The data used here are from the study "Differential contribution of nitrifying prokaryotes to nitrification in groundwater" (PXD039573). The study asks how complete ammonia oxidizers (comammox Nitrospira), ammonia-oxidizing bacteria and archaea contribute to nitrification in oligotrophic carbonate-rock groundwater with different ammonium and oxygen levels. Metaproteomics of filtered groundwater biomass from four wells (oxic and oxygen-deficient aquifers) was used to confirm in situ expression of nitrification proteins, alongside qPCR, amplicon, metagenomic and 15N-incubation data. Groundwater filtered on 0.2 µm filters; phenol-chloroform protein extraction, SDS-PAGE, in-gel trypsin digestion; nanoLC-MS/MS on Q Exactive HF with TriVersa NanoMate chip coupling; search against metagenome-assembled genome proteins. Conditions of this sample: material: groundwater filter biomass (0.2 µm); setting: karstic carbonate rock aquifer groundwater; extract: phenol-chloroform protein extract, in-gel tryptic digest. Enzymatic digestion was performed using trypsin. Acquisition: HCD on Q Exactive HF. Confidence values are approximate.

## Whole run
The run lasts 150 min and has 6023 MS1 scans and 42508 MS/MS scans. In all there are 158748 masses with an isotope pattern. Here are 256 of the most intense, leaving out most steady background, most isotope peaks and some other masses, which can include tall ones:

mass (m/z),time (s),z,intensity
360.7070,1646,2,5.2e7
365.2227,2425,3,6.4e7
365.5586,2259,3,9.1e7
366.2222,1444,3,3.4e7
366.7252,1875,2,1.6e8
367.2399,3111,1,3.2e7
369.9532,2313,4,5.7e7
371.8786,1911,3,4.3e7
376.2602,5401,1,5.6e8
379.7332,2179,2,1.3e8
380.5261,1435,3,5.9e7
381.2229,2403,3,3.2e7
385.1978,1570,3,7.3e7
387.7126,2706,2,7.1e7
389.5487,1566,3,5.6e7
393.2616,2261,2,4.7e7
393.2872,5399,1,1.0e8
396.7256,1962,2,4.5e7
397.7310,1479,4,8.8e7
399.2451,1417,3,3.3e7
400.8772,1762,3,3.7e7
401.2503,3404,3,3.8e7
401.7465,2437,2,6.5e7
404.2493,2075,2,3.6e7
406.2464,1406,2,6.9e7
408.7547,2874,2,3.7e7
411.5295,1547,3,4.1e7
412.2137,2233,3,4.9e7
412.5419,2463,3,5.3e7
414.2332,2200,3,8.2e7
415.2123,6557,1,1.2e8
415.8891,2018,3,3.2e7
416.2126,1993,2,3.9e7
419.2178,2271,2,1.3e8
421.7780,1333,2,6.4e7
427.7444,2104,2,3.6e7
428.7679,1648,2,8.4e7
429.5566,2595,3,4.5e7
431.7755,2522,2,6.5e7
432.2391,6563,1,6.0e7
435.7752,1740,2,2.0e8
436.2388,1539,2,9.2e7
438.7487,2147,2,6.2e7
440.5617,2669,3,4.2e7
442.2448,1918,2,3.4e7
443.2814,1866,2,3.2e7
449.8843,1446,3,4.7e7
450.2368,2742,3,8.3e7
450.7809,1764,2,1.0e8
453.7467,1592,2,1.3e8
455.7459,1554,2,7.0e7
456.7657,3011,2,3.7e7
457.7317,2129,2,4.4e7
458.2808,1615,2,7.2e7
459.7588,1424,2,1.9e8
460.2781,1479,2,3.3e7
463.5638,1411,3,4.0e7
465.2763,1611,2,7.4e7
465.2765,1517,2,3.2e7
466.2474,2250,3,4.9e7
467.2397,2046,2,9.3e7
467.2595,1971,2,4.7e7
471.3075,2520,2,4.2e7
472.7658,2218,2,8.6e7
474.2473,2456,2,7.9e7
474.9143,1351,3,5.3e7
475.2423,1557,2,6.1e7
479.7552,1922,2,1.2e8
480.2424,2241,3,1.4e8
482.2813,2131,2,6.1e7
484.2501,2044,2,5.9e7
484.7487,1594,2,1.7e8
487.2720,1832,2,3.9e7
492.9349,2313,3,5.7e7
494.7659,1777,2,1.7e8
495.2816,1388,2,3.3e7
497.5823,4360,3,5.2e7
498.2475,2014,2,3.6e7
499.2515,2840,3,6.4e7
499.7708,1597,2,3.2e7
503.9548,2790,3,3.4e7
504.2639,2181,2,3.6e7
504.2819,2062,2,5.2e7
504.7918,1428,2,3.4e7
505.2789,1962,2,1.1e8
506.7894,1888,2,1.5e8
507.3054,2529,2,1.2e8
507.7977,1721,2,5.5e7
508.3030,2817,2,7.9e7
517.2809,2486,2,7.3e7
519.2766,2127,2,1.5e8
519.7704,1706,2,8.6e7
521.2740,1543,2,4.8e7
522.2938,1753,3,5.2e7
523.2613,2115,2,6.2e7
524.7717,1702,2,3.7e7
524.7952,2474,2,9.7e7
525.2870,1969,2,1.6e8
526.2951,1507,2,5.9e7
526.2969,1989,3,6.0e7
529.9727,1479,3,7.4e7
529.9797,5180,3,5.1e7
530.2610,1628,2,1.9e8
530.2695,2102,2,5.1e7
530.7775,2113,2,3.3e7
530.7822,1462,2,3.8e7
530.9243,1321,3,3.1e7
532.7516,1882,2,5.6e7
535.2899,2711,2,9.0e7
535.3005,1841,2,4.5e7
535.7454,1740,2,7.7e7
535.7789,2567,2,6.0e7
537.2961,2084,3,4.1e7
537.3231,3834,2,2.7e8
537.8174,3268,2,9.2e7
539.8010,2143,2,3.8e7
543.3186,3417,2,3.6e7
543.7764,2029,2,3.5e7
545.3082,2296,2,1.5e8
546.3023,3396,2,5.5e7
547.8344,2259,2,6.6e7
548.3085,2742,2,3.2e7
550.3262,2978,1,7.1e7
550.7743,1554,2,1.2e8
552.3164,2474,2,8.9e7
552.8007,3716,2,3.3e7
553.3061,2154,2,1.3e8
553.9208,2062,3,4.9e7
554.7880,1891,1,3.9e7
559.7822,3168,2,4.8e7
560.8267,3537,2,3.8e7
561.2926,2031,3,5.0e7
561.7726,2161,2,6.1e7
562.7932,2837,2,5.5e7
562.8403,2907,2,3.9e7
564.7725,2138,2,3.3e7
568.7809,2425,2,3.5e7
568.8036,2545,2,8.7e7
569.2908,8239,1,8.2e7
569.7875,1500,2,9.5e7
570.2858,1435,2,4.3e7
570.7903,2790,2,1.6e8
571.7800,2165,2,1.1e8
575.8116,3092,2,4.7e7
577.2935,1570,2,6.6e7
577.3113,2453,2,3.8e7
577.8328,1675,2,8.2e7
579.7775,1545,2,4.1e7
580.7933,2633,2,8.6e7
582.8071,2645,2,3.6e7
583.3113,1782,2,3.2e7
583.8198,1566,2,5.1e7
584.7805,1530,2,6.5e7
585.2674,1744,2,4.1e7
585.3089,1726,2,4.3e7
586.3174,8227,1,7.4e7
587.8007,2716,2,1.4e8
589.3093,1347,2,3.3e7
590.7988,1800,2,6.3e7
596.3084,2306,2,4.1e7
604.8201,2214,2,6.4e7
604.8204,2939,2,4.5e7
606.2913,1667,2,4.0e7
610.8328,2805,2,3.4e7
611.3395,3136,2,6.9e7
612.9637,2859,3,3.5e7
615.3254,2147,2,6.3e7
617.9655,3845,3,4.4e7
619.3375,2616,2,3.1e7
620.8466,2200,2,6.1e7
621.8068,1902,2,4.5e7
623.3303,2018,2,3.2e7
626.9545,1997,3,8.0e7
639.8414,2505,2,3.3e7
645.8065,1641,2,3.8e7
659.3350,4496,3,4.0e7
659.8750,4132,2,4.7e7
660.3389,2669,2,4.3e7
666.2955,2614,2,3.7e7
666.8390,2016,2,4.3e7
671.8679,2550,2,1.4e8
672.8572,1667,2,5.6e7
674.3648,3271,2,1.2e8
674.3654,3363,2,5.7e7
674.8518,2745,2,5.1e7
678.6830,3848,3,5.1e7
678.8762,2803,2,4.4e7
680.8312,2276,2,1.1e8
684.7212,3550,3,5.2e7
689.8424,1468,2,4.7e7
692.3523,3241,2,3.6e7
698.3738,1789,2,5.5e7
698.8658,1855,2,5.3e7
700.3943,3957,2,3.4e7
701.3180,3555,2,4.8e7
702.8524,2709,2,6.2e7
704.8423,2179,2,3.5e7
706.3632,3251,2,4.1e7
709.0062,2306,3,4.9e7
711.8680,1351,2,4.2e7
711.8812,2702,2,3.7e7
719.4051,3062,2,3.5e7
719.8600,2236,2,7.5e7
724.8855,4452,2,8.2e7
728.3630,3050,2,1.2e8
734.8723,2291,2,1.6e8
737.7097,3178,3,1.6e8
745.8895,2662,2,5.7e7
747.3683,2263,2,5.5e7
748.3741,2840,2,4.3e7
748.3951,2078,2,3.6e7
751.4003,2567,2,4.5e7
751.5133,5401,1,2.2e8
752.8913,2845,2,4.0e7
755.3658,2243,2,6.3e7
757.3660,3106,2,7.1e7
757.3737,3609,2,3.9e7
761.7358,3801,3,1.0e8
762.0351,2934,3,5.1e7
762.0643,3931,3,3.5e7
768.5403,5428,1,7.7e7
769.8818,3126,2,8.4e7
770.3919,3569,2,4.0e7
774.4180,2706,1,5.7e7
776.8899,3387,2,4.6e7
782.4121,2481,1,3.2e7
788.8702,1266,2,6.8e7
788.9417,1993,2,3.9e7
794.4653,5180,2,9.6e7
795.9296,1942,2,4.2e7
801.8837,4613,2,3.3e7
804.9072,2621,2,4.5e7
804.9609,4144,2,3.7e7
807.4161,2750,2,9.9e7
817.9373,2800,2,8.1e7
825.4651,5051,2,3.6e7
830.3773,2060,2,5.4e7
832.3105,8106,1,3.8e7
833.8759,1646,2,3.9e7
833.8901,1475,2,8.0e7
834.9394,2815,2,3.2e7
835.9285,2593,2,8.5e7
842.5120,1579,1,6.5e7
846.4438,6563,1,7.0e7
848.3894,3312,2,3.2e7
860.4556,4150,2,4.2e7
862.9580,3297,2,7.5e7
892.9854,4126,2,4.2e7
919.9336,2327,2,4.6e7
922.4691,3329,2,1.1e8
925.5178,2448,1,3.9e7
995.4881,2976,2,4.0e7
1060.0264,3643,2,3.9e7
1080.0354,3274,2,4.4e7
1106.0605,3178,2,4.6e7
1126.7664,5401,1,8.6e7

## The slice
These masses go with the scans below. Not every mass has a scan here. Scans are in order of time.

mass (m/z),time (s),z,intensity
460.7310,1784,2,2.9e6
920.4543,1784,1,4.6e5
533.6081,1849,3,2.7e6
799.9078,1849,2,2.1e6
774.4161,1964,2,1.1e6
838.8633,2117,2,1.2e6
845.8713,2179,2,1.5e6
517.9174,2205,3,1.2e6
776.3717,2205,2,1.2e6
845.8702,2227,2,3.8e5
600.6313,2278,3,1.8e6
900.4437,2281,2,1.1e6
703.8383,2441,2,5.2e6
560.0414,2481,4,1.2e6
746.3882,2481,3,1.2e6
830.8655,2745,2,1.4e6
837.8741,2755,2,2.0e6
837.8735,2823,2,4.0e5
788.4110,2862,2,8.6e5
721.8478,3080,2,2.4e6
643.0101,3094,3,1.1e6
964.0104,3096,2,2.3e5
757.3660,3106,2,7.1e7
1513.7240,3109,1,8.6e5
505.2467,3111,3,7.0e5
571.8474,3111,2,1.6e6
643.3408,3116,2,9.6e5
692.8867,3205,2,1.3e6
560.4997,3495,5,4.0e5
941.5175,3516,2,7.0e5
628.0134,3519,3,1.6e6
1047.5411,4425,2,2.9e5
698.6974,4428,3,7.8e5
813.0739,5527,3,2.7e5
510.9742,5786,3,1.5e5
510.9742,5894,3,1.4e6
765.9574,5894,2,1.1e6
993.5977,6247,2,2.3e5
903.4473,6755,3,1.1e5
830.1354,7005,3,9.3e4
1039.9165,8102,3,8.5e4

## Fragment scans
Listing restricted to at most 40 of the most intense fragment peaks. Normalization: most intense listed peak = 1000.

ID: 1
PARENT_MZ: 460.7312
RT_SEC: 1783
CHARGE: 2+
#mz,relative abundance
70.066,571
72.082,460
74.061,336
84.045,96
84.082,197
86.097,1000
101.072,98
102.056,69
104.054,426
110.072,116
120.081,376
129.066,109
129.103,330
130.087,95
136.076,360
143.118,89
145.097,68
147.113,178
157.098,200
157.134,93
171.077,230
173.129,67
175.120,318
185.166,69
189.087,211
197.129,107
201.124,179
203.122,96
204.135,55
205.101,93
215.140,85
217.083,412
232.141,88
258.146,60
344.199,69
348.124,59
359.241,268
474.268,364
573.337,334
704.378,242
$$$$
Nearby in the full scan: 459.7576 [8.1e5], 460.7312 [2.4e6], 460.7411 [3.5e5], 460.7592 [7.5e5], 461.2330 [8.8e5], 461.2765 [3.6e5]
Ion assignments: 72.08 -> immonium V; 74.06 -> a(1); 86.10 -> immonium L/I; 104.05 -> immonium M; 175.12 -> y(1); 189.09 -> a(2); 217.08 -> b(2); 348.12 -> b(3); 359.24 -> y(3); 474.27 -> y(4); 573.34 -> y(5); 704.38 -> y(6)
Assignment: TDMVDALR
Probability: 98%

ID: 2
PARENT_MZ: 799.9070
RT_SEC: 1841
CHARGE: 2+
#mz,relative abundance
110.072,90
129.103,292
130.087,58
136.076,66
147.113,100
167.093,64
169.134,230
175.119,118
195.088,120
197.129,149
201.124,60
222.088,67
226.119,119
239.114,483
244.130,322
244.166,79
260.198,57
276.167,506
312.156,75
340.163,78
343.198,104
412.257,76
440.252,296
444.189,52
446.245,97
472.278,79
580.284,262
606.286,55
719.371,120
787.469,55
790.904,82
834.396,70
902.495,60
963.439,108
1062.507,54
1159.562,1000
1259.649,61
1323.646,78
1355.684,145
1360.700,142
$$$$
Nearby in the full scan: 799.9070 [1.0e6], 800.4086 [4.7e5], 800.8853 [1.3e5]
Ion assignments: 110.07 -> immonium H; 129.10 -> y(1)-H2O; 130.09 -> y(1)-NH3; 147.11 -> y(1); 239.11 -> b(2); 260.20 -> y(2); 340.16 -> b(3); 606.29 -> b(11)++; 787.47 -> y(7); 790.90 -> precursor-H2O++; 902.50 -> y(8); 1259.65 -> y(11); 1360.70 -> y(12)
Assignment: THTEDIDATVQQIK
Probability: 99%

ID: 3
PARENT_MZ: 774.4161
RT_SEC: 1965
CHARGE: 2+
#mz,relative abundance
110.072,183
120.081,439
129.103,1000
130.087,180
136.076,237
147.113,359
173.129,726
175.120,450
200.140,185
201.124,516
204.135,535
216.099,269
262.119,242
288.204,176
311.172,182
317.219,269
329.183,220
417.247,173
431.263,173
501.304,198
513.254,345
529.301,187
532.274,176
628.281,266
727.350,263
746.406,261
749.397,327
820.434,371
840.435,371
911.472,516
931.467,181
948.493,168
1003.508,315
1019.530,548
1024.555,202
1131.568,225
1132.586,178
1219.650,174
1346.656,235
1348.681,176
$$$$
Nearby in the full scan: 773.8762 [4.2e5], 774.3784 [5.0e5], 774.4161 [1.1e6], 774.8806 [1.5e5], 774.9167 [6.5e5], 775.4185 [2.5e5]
Ion assignments: 120.08 -> immonium F; 129.10 -> y(1)-H2O; 130.09 -> y(1)-NH3; 147.11 -> y(1); 200.14 -> b(2); 204.14 -> y(2); 311.17 -> b(3)-H2O; 317.22 -> y(3); 329.18 -> b(3); 431.26 -> y(4); 501.30 -> a(5); 529.30 -> b(5); 749.40 -> y(7); 820.43 -> y(8); 931.47 -> y(9)-NH3; 948.49 -> y(9); 1019.53 -> y(10); 1219.65 -> y(12); 1348.68 -> y(13)
Assignment: KAESIAQAGNFNLGK
Probability: 99%

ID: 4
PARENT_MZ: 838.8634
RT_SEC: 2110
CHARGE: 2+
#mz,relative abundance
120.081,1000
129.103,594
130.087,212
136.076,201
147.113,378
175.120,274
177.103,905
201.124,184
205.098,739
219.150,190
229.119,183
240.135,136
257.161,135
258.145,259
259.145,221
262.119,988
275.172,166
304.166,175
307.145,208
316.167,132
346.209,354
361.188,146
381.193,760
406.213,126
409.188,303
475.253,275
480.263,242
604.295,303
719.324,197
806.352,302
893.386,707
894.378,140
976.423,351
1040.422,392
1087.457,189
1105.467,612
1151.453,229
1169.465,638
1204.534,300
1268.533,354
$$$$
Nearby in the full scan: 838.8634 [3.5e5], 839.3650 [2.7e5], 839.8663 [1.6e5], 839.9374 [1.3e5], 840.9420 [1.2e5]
Ion assignments: 120.08 -> immonium F; 129.10 -> y(1)-H2O; 130.09 -> y(1)-NH3; 147.11 -> y(1); 177.10 -> a(2); 201.12 -> int VE-CO; 205.10 -> b(2); 229.12 -> int VE; 262.12 -> b(3); 304.17 -> int GFV; 381.19 -> a(4); 409.19 -> b(4); 719.32 -> y(6); 806.35 -> y(7); 893.39 -> y(8); 976.42 -> y(9)-CH4SO; 1040.42 -> y(9); 1105.47 -> y(10)-CH4SO; 1151.45 -> y(10)-H2O; 1169.47 -> y(10); 1204.53 -> y(11)-CH4SO; 1268.53 -> y(11)
Assignment: GFGFVEM[+15.9949]SSEEEANK
Probability: 99%

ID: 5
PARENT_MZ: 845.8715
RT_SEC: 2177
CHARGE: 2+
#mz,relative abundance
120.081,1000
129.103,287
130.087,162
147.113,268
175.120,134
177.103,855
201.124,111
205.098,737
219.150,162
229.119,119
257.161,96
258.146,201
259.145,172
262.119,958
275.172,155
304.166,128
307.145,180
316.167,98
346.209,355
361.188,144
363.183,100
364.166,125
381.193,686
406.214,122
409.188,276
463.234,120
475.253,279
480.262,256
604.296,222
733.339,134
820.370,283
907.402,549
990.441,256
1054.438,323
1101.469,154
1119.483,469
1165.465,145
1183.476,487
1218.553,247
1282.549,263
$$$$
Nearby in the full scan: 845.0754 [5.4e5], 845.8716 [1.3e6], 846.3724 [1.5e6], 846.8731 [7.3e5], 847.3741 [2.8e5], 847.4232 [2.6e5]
Ion assignments: -
Assignment: none found

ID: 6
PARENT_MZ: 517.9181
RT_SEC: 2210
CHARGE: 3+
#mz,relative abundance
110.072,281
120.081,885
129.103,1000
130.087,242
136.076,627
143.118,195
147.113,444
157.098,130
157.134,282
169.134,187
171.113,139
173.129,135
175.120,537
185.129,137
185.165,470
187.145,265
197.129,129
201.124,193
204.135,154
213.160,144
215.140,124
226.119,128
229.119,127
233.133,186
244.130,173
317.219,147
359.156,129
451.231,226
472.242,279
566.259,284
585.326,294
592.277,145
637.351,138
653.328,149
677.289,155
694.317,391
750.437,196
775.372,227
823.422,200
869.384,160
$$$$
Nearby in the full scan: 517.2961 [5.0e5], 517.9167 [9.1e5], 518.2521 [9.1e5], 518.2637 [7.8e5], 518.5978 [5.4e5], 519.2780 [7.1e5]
Ion assignments: 120.08 -> immonium F; 175.12 -> y(1); 226.12 -> y(3)++; 244.13 -> b(2); 359.16 -> b(3); 451.23 -> y(3); 566.26 -> y(4); 677.29 -> y(5)-NH3; 694.32 -> y(5)
Assignment: DKDESVAIQDFER
Probability: 99%

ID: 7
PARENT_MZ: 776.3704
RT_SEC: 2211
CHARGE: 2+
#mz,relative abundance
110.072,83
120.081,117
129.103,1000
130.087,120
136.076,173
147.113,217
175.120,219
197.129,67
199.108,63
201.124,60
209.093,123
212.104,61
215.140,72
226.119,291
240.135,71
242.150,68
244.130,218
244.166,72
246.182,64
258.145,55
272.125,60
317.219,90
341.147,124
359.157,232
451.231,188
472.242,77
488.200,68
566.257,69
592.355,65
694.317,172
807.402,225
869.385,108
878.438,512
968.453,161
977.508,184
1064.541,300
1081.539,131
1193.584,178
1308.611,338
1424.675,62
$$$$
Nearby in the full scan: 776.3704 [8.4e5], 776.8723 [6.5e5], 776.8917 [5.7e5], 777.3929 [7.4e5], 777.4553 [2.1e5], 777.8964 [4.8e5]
The same neutral mass as scan 6, in a different charge state and at about the same time. Recurring here: scan 6's b(2), b(3), y(1), y(3), y(4) and y(5).
Ion assignments: 120.08 -> immonium F; 175.12 -> y(1); 226.12 -> b(2)-H2O; 240.14 -> int SVA-H2O; 242.15 -> int IQ; 244.13 -> b(2); 258.15 -> int SVA; 341.15 -> b(3)-H2O; 359.16 -> b(3); 451.23 -> y(3); 488.20 -> b(4); 566.26 -> y(4); 694.32 -> y(5); 807.40 -> y(6); 878.44 -> y(7); 977.51 -> y(8); 1064.54 -> y(9); 1193.58 -> y(10); 1308.61 -> y(11)
Assignment: DKDESVAIQDFER
Probability: 99%

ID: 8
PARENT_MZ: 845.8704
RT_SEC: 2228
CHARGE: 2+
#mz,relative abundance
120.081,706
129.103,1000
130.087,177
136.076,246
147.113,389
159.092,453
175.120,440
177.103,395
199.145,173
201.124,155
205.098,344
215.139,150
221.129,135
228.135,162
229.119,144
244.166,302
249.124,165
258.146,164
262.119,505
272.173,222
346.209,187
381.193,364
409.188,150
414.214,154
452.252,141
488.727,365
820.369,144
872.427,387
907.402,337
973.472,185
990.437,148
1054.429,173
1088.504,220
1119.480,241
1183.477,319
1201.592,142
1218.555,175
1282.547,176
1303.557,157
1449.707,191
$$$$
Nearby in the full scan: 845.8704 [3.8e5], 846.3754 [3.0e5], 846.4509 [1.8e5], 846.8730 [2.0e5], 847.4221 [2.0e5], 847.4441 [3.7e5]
Ion assignments: -
Assignment: no peptide assigned

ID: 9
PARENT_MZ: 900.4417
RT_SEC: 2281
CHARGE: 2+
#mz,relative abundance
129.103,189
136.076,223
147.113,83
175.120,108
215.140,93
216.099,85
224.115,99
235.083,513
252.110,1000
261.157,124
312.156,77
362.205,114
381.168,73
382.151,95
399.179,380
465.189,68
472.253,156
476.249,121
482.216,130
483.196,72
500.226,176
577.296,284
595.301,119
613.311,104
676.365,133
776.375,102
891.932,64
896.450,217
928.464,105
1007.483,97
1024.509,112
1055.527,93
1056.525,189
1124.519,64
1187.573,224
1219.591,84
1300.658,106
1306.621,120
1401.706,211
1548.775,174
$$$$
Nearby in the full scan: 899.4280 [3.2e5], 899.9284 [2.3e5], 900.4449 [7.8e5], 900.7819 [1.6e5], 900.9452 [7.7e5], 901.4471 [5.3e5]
Ion assignments: 129.10 -> y(1)-H2O; 136.08 -> immonium Y; 147.11 -> y(1); 215.14 -> int TL; 216.10 -> int TN; 224.12 -> a(2); 235.08 -> b(2)-NH3; 252.11 -> b(2); 261.16 -> y(2); 362.21 -> y(3); 381.17 -> b(3)-H2O; 382.15 -> b(3)-NH3; 399.18 -> b(3); 476.25 -> y(4); 482.22 -> b(4)-H2O; 483.20 -> b(4)-NH3; 500.23 -> b(4); 577.30 -> y(5); 595.30 -> b(5)-H2O; 613.31 -> b(5); 676.37 -> y(6); 776.38 -> b(6); 891.93 -> precursor-NH3++; 896.45 -> y(8); 1007.48 -> y(9)-NH3; 1024.51 -> y(9); 1124.52 -> b(9); 1187.57 -> y(10); 1300.66 -> y(11); 1306.62 -> b(11)-H2O; 1401.71 -> y(12); 1548.78 -> y(13)
Assignment: NHFTLYQGYVTNTNK
Probability: 99%

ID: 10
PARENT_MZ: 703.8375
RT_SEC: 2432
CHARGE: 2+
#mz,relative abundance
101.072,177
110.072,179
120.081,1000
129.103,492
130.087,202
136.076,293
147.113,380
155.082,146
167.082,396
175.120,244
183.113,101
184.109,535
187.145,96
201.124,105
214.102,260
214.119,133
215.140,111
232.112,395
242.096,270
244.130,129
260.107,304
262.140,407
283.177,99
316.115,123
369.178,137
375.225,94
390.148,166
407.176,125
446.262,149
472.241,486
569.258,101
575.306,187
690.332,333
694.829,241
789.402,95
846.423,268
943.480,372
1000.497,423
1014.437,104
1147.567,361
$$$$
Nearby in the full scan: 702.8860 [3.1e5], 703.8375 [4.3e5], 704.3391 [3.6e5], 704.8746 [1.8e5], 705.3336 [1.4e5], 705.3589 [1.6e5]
Ion assignments: 101.07 -> a(1); 120.08 -> immonium F; 129.10 -> y(1)-H2O; 130.09 -> y(1)-NH3; 147.11 -> y(1); 155.08 -> int GP; 232.11 -> a(2); 242.10 -> b(2)-H2O; 260.11 -> b(2); 316.12 -> int DEA; 369.18 -> int PGVD; 375.23 -> y(3); 390.15 -> b(3)-NH3; 407.18 -> b(3); 446.26 -> y(4); 472.24 -> y(9)++; 569.26 -> int PGVDEA; 575.31 -> y(5); 690.33 -> y(6); 694.83 -> precursor-H2O++; 789.40 -> y(7); 846.42 -> y(8); 943.48 -> y(9); 1000.50 -> y(10); 1014.44 -> b(10)-H2O; 1147.57 -> y(11)
Assignment: QMFGPGVDEAVEK
Probability: 99%

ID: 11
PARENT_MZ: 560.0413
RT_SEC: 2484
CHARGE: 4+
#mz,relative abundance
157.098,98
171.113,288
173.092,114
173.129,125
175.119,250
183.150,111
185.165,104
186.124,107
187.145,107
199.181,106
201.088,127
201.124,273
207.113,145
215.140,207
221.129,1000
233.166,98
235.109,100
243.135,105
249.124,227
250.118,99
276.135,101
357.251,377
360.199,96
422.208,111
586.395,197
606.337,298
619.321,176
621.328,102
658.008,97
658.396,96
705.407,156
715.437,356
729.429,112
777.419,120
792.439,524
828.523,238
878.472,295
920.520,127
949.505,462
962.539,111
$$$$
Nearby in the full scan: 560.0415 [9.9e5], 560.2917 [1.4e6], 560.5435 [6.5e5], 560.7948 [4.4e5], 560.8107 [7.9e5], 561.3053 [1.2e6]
Ion assignments: 221.13 -> a(2); 249.12 -> b(2); 357.25 -> y(3); 586.40 -> y(5); 715.44 -> y(6); 828.52 -> y(7)
Assignment: TFQPSDKFEEAEIETKPIK
Probability: 90%

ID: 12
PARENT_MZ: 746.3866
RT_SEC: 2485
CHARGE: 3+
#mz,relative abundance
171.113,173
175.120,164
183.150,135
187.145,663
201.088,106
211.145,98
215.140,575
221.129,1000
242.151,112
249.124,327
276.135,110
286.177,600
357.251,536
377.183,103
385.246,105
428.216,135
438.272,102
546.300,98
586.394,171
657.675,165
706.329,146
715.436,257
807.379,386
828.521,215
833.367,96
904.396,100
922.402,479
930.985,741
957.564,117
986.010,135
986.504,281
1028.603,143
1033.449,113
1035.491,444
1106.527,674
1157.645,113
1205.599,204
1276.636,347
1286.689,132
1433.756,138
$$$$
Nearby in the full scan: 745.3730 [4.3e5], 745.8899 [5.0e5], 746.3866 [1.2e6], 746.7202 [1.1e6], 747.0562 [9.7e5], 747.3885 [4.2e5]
The same neutral mass as scan 11, in a different charge state and at about the same time. Recurring here: scan 11's b(2), y(3), y(5), y(6) and y(7).
Ion assignments: 183.15 -> int PI-CO; 201.09 -> int EA; 211.15 -> int PI; 221.13 -> a(2); 249.12 -> b(2); 276.14 -> int FQ; 357.25 -> y(3); 377.18 -> b(3); 428.22 -> int PSDK; 586.39 -> y(5); 715.44 -> y(6); 828.52 -> y(7); 930.99 -> y(16)++; 957.56 -> y(8); 986.01 -> y(17)-H2O++; 986.50 -> y(17)-NH3++; 1028.60 -> y(9); 1157.65 -> y(10); 1286.69 -> y(11); 1433.76 -> y(12)
Assignment: TFQPSDKFEEAEIETKPIK
Probability: 99%

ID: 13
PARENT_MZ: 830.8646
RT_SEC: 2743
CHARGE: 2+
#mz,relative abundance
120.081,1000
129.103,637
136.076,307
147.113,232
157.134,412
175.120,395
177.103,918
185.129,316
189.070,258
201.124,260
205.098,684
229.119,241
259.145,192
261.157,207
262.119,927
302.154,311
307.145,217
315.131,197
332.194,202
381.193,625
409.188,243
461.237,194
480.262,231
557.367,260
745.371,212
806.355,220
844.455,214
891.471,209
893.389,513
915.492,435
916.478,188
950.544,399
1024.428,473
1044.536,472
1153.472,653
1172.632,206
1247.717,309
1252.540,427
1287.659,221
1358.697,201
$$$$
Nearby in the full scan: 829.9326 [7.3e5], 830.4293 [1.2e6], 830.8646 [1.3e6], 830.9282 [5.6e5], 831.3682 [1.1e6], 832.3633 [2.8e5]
Compared with scan 4, the neutral mass is about 16.00 Da lighter. The peaks in common include that scan's b(2), b(3), b(4), y(1), y(7) and y(8). Shifted by that mass: that scan's y(9) to 1024.43, y(10) to 1153.47, y(11) to 1252.54.
Ion assignments: 120.08 -> immonium F; 129.10 -> y(1)-H2O; 147.11 -> y(1); 177.10 -> a(2); 201.12 -> int VE-CO; 205.10 -> b(2); 229.12 -> int VE; 261.16 -> y(2); 262.12 -> b(3); 315.13 -> int EAN; 332.19 -> y(3); 381.19 -> a(4); 409.19 -> b(4); 461.24 -> y(4); 806.36 -> y(7); 893.39 -> y(8); 1024.43 -> y(9); 1153.47 -> y(10); 1252.54 -> y(11)
Assignment: GFGFVEMSSEEEANK
Probability: 99%

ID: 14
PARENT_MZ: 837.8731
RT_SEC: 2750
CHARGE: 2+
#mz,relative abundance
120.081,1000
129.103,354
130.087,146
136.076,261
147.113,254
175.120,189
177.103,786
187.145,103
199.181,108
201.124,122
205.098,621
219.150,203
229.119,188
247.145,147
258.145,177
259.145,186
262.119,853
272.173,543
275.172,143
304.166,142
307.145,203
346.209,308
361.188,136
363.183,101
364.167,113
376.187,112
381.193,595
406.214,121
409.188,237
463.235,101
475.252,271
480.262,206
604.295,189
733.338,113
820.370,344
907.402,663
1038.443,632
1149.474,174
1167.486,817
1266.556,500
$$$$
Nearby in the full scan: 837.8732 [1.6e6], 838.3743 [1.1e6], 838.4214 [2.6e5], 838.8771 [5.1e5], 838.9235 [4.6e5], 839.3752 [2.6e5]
Ion assignments: -
Assignment: no peptide assigned

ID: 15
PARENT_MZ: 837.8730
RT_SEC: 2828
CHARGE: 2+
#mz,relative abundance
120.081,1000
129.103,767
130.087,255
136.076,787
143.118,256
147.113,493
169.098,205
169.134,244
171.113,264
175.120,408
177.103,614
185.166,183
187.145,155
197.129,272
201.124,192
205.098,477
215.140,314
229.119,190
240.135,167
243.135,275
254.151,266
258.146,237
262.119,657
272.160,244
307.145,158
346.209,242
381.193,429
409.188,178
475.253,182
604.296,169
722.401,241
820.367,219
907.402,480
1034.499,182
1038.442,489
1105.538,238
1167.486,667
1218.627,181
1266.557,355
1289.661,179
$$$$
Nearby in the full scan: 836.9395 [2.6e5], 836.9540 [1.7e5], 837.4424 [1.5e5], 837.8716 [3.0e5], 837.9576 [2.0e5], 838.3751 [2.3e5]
Ion assignments: -
Assignment: unassigned

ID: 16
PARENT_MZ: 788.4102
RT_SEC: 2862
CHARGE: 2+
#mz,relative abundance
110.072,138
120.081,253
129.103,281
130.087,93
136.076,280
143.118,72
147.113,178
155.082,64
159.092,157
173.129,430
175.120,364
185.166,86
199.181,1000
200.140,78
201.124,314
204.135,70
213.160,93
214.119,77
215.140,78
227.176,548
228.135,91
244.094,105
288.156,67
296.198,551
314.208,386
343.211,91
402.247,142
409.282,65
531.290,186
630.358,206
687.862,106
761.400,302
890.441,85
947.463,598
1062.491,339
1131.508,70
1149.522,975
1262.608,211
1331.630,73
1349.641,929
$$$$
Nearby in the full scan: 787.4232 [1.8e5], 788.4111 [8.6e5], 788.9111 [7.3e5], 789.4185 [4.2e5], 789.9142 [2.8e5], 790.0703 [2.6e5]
Ion assignments: -
Assignment: none found

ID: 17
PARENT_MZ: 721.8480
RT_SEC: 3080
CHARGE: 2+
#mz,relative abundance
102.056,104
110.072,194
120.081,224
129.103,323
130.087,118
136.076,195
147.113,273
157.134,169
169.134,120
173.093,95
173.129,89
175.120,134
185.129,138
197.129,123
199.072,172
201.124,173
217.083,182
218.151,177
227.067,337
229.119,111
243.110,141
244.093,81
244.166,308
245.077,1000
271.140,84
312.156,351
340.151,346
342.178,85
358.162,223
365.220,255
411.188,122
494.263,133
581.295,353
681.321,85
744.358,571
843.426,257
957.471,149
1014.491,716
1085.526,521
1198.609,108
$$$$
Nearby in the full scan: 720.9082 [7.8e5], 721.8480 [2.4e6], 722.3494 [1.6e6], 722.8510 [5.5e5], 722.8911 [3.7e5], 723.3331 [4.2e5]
Ion assignments: 102.06 -> a(1); 120.08 -> immonium F; 129.10 -> y(1)-H2O; 130.09 -> y(1)-NH3; 136.08 -> immonium Y; 147.11 -> y(1); 157.13 -> int IA-CO; 185.13 -> int IA; 201.12 -> y(2)-NH3; 217.08 -> a(2); 218.15 -> y(2); 227.07 -> b(2)-H2O; 229.12 -> int DI; 243.11 -> int AGN; 245.08 -> b(2); 271.14 -> int GNV; 340.15 -> b(3)-H2O; 342.18 -> int AGNV; 358.16 -> b(3); 365.22 -> y(3); 411.19 -> b(4)-H2O; 494.26 -> y(4); 581.30 -> y(5); 681.32 -> b(7)-H2O; 744.36 -> y(6); 843.43 -> y(7); 957.47 -> y(8); 1014.49 -> y(9); 1085.53 -> y(10); 1198.61 -> y(11)
Assignment: EDIAGNVYSEFAK
Probability: 99%

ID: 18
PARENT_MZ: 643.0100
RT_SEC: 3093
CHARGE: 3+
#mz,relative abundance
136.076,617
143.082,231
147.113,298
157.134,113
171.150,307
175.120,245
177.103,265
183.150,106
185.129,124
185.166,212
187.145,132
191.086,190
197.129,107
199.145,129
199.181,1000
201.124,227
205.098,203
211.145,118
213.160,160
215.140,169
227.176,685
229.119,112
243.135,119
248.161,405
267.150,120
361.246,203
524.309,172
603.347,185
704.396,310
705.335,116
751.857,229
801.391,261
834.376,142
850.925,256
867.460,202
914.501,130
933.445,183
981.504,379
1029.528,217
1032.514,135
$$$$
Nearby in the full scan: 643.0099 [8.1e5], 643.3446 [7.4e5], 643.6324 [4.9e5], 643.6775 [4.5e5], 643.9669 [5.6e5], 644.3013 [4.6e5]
Ion assignments: 136.08 -> immonium Y; 147.11 -> y(1); 171.15 -> int VV-CO; 185.17 -> int LV-CO; 187.15 -> int LT-CO; 197.13 -> int LT-H2O; 199.15 -> int VV; 199.18 -> a(2); 213.16 -> int LV; 215.14 -> int LT; 227.18 -> b(2); 248.16 -> y(2); 361.25 -> y(3); 524.31 -> y(4); 751.86 -> y(12)++; 801.39 -> y(13)++; 850.93 -> y(14)++; 914.50 -> y(7); 1029.53 -> y(8)
Assignment: ILVVDDDKDYNLYLTK
Probability: 99%

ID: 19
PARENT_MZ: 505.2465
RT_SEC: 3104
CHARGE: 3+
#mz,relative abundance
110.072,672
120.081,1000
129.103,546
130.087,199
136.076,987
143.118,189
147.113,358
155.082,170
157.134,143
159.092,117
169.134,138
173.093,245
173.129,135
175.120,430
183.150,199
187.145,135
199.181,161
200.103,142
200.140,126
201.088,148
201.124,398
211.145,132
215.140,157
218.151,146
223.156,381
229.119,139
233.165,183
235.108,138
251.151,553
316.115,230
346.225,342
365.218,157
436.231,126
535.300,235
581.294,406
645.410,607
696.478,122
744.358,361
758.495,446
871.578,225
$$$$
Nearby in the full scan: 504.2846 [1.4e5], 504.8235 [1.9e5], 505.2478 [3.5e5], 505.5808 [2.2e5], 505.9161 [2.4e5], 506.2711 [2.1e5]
Compared with scan 17, the neutral mass is about 71.04 Da heavier. Recurring here: that scan's y(1), y(2), y(3), y(5) and y(6). Shifted by that mass: scan 17's b(2) to 316.12 (b(3) here).
Ion assignments: 120.08 -> immonium F; 129.10 -> y(1)-H2O; 130.09 -> y(1)-NH3; 136.08 -> immonium Y; 147.11 -> y(1); 173.09 -> a(2); 200.14 -> y(2)-H2O; 201.09 -> b(2); 201.12 -> y(2)-NH3; 218.15 -> y(2); 316.12 -> b(3); 365.22 -> y(3); 581.29 -> y(5); 744.36 -> y(6)
Assignment: AEDIAGNVYSEFAK
Probability: 99%

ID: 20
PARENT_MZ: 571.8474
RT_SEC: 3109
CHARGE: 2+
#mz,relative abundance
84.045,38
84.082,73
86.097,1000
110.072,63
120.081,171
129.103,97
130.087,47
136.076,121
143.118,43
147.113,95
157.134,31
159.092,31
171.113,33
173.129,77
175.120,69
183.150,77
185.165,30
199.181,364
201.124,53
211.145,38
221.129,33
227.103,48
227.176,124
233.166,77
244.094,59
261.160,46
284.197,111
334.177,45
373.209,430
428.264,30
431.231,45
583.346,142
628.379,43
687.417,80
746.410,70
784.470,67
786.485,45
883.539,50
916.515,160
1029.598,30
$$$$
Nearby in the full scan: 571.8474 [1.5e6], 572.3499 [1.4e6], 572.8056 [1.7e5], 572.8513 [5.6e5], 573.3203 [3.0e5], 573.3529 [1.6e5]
Ion assignments: 84.05 -> immonium E-H2O; 84.08 -> immonium K-NH3; 86.10 -> immonium L/I; 129.10 -> y(1)-H2O; 130.09 -> y(1)-NH3; 136.08 -> immonium Y; 143.12 -> int LG-CO; 147.11 -> y(1); 171.11 -> int LG; 183.15 -> int PI-CO; 199.18 -> a(2); 211.15 -> int PI; 227.10 -> int PE; 227.18 -> b(2); 284.20 -> b(3); 334.18 -> int GLY; 373.21 -> y(3); 431.23 -> int GLYP; 583.35 -> y(5); 746.41 -> y(6); 916.52 -> y(8); 1029.60 -> y(9)
Assignment: ILGLYPIPEK
Probability: 99%

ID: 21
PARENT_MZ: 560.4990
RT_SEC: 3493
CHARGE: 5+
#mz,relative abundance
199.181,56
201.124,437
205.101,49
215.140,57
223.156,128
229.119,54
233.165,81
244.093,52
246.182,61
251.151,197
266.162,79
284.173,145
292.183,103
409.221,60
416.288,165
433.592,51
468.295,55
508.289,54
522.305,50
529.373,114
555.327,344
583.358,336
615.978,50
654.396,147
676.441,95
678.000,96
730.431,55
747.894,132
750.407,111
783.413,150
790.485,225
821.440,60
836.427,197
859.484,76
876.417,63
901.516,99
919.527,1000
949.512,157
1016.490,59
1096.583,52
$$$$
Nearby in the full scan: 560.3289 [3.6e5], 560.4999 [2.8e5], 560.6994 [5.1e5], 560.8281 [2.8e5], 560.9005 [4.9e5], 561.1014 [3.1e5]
Ion assignments: 223.16 -> a(2); 244.09 -> int DGA; 251.15 -> b(2); 266.16 -> y(2)-H2O; 284.17 -> y(2); 409.22 -> int SAIH; 468.30 -> y(4); 508.29 -> b(9)++; 522.31 -> b(5); 555.33 -> y(5); 615.98 -> b(17)+++; 654.40 -> y(6); 678.00 -> b(19)+++; 1016.49 -> b(19)++
Assignment: HIISALDHKPTVTMD[+14.0157]DGADLVSAIHK
Probability: 10%
Alternatives: HIISALDHKPTVTMDD[+14.0157]GADLVSAIHK, 10%; HIISALDHKPTVTMDDGAD[+14.0157]LVSAIHK, 10%
The site of the modification is ambiguous.

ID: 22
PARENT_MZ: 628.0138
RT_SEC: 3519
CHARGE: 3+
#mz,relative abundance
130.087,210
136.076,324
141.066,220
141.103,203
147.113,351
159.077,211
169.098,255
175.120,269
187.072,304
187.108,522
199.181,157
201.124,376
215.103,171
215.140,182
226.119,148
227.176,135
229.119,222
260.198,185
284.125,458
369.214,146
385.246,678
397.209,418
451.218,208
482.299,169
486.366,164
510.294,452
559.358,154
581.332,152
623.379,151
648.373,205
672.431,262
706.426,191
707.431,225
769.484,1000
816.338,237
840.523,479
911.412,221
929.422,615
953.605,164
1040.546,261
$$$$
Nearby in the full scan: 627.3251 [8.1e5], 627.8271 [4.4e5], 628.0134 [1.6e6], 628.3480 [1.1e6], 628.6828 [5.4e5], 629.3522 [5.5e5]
Ion assignments: -
Assignment: no peptide assigned

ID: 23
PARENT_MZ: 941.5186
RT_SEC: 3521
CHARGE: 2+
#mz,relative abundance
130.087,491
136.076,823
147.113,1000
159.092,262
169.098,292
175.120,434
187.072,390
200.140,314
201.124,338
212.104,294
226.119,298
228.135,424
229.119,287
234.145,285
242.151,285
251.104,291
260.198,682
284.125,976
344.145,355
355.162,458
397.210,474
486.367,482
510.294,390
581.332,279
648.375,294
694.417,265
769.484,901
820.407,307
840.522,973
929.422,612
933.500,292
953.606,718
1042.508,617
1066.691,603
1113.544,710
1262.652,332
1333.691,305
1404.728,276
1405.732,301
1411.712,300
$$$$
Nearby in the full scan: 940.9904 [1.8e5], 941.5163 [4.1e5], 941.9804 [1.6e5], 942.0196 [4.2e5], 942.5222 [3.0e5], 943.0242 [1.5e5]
Ion assignments: -
Assignment: no confident match

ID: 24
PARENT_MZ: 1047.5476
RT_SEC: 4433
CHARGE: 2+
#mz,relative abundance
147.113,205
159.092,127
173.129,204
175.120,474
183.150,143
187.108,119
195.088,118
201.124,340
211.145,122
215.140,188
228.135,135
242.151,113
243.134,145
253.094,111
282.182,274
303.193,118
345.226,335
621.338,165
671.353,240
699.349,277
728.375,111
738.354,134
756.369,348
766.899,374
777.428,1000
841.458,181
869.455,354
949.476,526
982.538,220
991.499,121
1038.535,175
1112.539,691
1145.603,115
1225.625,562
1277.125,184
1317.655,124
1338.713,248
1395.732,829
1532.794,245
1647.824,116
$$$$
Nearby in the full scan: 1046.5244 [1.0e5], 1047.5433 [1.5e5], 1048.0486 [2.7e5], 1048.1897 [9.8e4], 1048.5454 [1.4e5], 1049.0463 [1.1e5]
Ion assignments: 173.13 -> a(2); 175.12 -> y(1); 187.11 -> int SV; 195.09 -> int HG; 201.12 -> b(2); 253.09 -> int DH; 282.18 -> b(3)-H2O; 345.23 -> y(3); 621.34 -> y(5); 671.35 -> a(6); 699.35 -> b(6); 728.38 -> b(14)-H2O++; 738.35 -> b(7)-H2O; 756.37 -> b(7); 766.90 -> y(14)++; 777.43 -> y(7); 841.46 -> a(8); 869.46 -> b(8); 949.48 -> y(9); 982.54 -> b(9); 1038.54 -> precursor-H2O++; 1112.54 -> y(10); 1145.60 -> b(10); 1225.63 -> y(11); 1317.66 -> b(12); 1338.71 -> y(12); 1395.73 -> y(13); 1532.79 -> y(14); 1647.82 -> y(15)
Assignment: ISVFDHGLLYGDGVFEGIR
Probability: 90%

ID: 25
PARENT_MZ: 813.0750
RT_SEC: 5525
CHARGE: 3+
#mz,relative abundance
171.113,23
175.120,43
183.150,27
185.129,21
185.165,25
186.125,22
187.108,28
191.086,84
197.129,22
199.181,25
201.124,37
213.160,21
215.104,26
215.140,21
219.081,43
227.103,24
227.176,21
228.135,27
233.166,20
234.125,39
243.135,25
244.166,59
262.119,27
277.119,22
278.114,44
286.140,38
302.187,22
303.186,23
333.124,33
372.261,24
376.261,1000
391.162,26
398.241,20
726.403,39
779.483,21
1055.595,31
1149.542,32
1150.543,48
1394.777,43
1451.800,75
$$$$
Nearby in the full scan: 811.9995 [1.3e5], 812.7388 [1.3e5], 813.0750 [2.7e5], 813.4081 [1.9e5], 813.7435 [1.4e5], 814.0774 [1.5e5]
Ion assignments: 191.09 -> a(2); 219.08 -> b(2); 244.17 -> y(2); 333.12 -> b(3); 372.26 -> y(3); 391.16 -> int NFE; 726.40 -> y(12)++; 779.48 -> y(6); 1055.60 -> y(8); 1394.78 -> y(11); 1451.80 -> y(12)
Assignment: AM[+15.9949]NFEYNVGPELEFFLFKPK selected as M+1
Probability: 90%

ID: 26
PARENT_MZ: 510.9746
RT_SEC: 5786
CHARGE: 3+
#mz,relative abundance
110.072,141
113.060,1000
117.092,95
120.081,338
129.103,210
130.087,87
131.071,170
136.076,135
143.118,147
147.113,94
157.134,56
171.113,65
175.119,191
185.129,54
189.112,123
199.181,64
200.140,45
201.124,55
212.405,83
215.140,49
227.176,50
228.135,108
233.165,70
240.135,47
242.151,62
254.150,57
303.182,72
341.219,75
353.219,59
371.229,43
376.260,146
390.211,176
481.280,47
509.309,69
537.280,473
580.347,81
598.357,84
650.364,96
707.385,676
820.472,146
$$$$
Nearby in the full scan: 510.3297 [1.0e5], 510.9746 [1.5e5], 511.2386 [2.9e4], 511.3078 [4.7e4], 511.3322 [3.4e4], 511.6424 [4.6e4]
Ion assignments: 120.08 -> immonium F; 143.12 -> int LG-CO; 157.13 -> int LA-CO; 171.11 -> int LG; 175.12 -> y(1); 185.13 -> int LA; 199.18 -> int LL-CO; 200.14 -> a(2); 227.18 -> int LL; 228.14 -> b(2); 242.15 -> int QL; 303.18 -> y(2); 341.22 -> b(3); 371.23 -> int LASV; 390.21 -> y(3); 481.28 -> b(5)-H2O; 537.28 -> y(4); 580.35 -> b(6)-H2O; 598.36 -> b(6); 650.36 -> y(5); 707.39 -> y(6); 820.47 -> y(7)
Assignment: VQLASVLLGIFSQR
Probability: 99%

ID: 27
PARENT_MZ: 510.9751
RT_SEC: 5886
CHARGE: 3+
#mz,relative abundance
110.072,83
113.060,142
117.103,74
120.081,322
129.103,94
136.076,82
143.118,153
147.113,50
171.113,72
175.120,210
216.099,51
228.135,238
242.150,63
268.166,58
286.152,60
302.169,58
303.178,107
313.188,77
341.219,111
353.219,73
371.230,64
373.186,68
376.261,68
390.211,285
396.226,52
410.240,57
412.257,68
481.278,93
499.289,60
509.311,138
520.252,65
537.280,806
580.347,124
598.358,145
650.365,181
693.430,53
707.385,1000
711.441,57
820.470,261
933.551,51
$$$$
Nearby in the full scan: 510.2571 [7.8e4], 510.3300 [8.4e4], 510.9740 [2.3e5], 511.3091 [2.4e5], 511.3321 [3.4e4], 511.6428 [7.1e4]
The same precursor as scan 26, but 2 min later. The peaks in common include that scan's b(6), y(1), y(2), y(3), y(4), y(5), y(6) and y(7).
Ion assignments: 120.08 -> immonium F; 143.12 -> int LG-CO; 171.11 -> int LG; 175.12 -> y(1); 216.10 -> int SQ; 228.14 -> b(2); 242.15 -> int QL; 286.15 -> y(2)-NH3; 303.18 -> y(2); 313.19 -> int QLA; 341.22 -> b(3); 371.23 -> int LASV; 373.19 -> y(3)-NH3; 390.21 -> y(3); 412.26 -> b(4); 481.28 -> b(5)-H2O; 499.29 -> b(5); 520.25 -> y(4)-NH3; 537.28 -> y(4); 580.35 -> b(6)-H2O; 598.36 -> b(6); 650.37 -> y(5); 693.43 -> b(7)-H2O; 707.39 -> y(6); 711.44 -> b(7); 820.47 -> y(7); 933.55 -> y(8)
Assignment: VQLASVLLGIFSQR
Probability: 99%

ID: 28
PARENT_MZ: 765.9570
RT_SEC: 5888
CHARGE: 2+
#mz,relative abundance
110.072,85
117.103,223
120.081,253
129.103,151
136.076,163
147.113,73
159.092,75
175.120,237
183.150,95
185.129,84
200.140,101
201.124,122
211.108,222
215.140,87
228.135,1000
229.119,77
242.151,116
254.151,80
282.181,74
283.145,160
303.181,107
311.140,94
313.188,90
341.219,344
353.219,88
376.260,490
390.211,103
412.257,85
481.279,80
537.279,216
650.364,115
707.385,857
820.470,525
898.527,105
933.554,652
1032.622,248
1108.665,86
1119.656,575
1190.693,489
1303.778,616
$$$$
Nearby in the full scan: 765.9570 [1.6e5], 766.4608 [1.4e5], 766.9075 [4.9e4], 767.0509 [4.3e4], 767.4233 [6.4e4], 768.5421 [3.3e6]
The same neutral mass as scan 26, at another charge, but 2 min later. Shared peaks include that scan's b(3), y(1), y(2), y(3), y(4), y(5), y(6) and y(7).
Ion assignments: 120.08 -> immonium F; 175.12 -> y(1); 185.13 -> int LA; 200.14 -> a(2); 211.11 -> b(2)-NH3; 228.14 -> b(2); 242.15 -> int QL; 303.18 -> y(2); 313.19 -> int QLA; 341.22 -> b(3); 390.21 -> y(3); 412.26 -> b(4); 481.28 -> b(5)-H2O; 537.28 -> y(4); 650.36 -> y(5); 707.39 -> y(6); 820.47 -> y(7); 933.55 -> y(8); 1032.62 -> y(9); 1119.66 -> y(10); 1190.69 -> y(11); 1303.78 -> y(12)
Assignment: VQLASVLLGIFSQR
Probability: 99%

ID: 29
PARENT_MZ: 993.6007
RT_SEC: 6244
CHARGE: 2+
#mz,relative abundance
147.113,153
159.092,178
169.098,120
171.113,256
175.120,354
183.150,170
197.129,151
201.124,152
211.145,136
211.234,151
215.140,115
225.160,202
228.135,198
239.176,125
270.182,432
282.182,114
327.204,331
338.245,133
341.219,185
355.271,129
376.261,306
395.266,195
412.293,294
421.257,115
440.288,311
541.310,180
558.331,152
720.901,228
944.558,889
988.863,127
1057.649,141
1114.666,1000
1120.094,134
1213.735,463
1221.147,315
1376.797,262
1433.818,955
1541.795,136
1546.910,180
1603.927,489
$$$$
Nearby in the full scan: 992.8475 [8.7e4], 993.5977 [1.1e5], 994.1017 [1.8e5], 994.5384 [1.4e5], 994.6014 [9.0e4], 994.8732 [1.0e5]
Ion assignments: 171.11 -> b(2); 175.12 -> y(1); 183.15 -> int LP-CO; 211.15 -> int LP; 228.14 -> int GLG; 270.18 -> b(3); 282.18 -> int PLA; 327.20 -> int GVIG; 341.22 -> int IGLG; 395.27 -> int LPLA; 412.29 -> a(5); 421.26 -> y(3); 440.29 -> b(5); 944.56 -> y(8); 1057.65 -> y(9); 1114.67 -> y(10); 1213.74 -> y(11); 1376.80 -> y(12); 1433.82 -> y(13); 1546.91 -> y(14); 1603.93 -> y(15)
Assignment: IGVIGLGYVGLPLALEFVR
Probability: 99%

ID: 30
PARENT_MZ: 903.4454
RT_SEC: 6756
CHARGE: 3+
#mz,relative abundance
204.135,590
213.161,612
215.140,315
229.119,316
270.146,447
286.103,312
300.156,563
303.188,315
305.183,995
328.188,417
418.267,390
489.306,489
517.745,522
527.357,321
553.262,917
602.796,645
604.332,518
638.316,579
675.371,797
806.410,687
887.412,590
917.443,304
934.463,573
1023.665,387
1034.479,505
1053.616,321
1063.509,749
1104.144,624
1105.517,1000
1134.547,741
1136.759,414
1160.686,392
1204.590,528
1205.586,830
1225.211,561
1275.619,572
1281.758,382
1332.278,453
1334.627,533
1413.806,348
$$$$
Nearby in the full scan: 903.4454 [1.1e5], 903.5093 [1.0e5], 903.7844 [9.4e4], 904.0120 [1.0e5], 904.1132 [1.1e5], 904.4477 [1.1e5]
Ion assignments: 204.14 -> y(2); 215.14 -> int LT; 229.12 -> int VE; 300.16 -> int AVE; 305.18 -> y(3); 418.27 -> y(4); 489.31 -> y(5); 604.33 -> y(6); 675.37 -> y(7); 806.41 -> y(8); 887.41 -> b(9); 917.44 -> y(9)-NH3; 934.46 -> y(9); 1034.48 -> b(10); 1063.51 -> y(10); 1105.52 -> b(11); 1134.55 -> y(11); 1204.59 -> b(12); 1205.59 -> y(12); 1275.62 -> b(13); 1334.63 -> y(13)
Assignment: LGASTEEAQFAVAVEAAEQMADALTGK
Probability: 99%

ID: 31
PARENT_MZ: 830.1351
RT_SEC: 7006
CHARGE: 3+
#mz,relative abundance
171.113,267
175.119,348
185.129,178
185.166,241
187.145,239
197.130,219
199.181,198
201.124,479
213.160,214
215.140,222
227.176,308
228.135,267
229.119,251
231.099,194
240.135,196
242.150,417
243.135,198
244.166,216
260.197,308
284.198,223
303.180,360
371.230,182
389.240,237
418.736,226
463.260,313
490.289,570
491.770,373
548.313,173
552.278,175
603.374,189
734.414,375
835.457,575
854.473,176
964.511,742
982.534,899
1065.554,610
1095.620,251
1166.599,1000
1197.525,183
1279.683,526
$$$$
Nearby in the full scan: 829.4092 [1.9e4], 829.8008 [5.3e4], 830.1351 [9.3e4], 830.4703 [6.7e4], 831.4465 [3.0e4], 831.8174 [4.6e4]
Ion assignments: 171.11 -> b(2); 185.13 -> int AL; 187.15 -> int LT-CO; 197.13 -> int LT-H2O; 199.18 -> int LL-CO; 215.14 -> int LT; 227.18 -> int LL; 228.14 -> int VAG; 231.10 -> int TE; 242.15 -> int LQ; 243.14 -> int EL; 260.20 -> y(2); 284.20 -> b(3); 371.23 -> y(3)-H2O; 389.24 -> y(3); 490.29 -> y(4); 603.37 -> y(5); 734.41 -> y(6); 835.46 -> y(7); 854.47 -> b(9); 964.51 -> y(8); 982.53 -> b(11); 1065.55 -> y(9); 1095.62 -> b(12); 1166.60 -> y(10); 1279.68 -> y(11)
Assignment: VALQNAASVAGLLLTTETMITELK selected as M+1
Probability: 99%

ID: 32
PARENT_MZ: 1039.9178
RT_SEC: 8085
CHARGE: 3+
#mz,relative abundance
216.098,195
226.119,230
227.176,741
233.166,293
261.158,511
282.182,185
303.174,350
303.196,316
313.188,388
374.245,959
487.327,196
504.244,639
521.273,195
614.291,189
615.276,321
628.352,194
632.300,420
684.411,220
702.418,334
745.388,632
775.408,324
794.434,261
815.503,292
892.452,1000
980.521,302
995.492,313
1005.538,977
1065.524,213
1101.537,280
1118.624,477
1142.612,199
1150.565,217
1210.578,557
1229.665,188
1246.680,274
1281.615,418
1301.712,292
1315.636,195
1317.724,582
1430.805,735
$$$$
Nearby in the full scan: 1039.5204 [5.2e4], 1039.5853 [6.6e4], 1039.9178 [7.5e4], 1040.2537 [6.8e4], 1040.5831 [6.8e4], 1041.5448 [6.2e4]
Ion assignments: 216.10 -> int GSA; 227.18 -> b(2); 261.16 -> y(2); 313.19 -> int IAQ; 374.25 -> b(3); 487.33 -> b(4); 504.24 -> y(4); 614.29 -> y(5)-H2O; 615.28 -> y(5)-NH3; 632.30 -> y(5); 684.41 -> b(7)-H2O; 702.42 -> b(7); 745.39 -> y(6); 815.50 -> b(8); 892.45 -> y(7); 1005.54 -> y(8); 1118.62 -> y(9); 1142.61 -> b(11)-H2O; 1229.67 -> y(10)-NH3; 1246.68 -> y(10); 1317.72 -> y(11); 1430.81 -> y(12)
Assignment: IIFIGSAIEDTLSNLVIAQILFLQNENK selected as M+1
Probability: 98%

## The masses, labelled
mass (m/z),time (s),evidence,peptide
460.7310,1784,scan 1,TDMVDALR
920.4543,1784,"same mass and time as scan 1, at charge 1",TDMVDALR
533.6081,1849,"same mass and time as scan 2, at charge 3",THTEDIDATVQQIK
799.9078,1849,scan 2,THTEDIDATVQQIK
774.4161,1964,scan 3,KAESIAQAGNFNLGK
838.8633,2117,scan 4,GFGFVEM[+15.9949]SSEEEANK
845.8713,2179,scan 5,unlabelled
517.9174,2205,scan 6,DKDESVAIQDFER
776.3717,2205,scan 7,DKDESVAIQDFER
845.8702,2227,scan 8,unlabelled
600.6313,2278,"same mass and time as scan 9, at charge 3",NHFTLYQGYVTNTNK
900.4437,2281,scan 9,NHFTLYQGYVTNTNK
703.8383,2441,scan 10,QMFGPGVDEAVEK
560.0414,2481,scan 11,TFQPSDKFEEAEIETKPIK
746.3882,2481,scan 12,TFQPSDKFEEAEIETKPIK
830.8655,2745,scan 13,GFGFVEMSSEEEANK
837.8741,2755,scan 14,unlabelled
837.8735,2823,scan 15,unlabelled
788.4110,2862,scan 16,unlabelled
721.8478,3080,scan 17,EDIAGNVYSEFAK
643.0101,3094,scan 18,ILVVDDDKDYNLYLTK
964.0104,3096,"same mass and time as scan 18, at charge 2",ILVVDDDKDYNLYLTK
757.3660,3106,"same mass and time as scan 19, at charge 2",AEDIAGNVYSEFAK
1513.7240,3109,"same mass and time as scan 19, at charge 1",AEDIAGNVYSEFAK
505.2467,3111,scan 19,AEDIAGNVYSEFAK
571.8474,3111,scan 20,ILGLYPIPEK
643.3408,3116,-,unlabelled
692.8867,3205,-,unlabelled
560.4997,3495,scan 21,HIISALDHKPTVTMD[+14.0157]DGADLVSAIHK (only a guess)
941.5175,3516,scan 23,unlabelled
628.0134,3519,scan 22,unlabelled
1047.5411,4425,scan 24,ISVFDHGLLYGDGVFEGIR
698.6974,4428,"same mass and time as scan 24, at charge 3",ISVFDHGLLYGDGVFEGIR
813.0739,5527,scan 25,AM[+15.9949]NFEYNVGPELEFFLFKPK selected as M+1
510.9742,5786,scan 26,VQLASVLLGIFSQR
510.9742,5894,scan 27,VQLASVLLGIFSQR
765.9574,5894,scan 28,VQLASVLLGIFSQR
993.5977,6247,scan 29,IGVIGLGYVGLPLALEFVR
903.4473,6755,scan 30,LGASTEEAQFAVAVEAAEQMADALTGK
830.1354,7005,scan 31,VALQNAASVAGLLLTTETMITELK selected as M+1
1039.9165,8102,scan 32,IIFIGSAIEDTLSNLVIAQILFLQNENK selected as M+1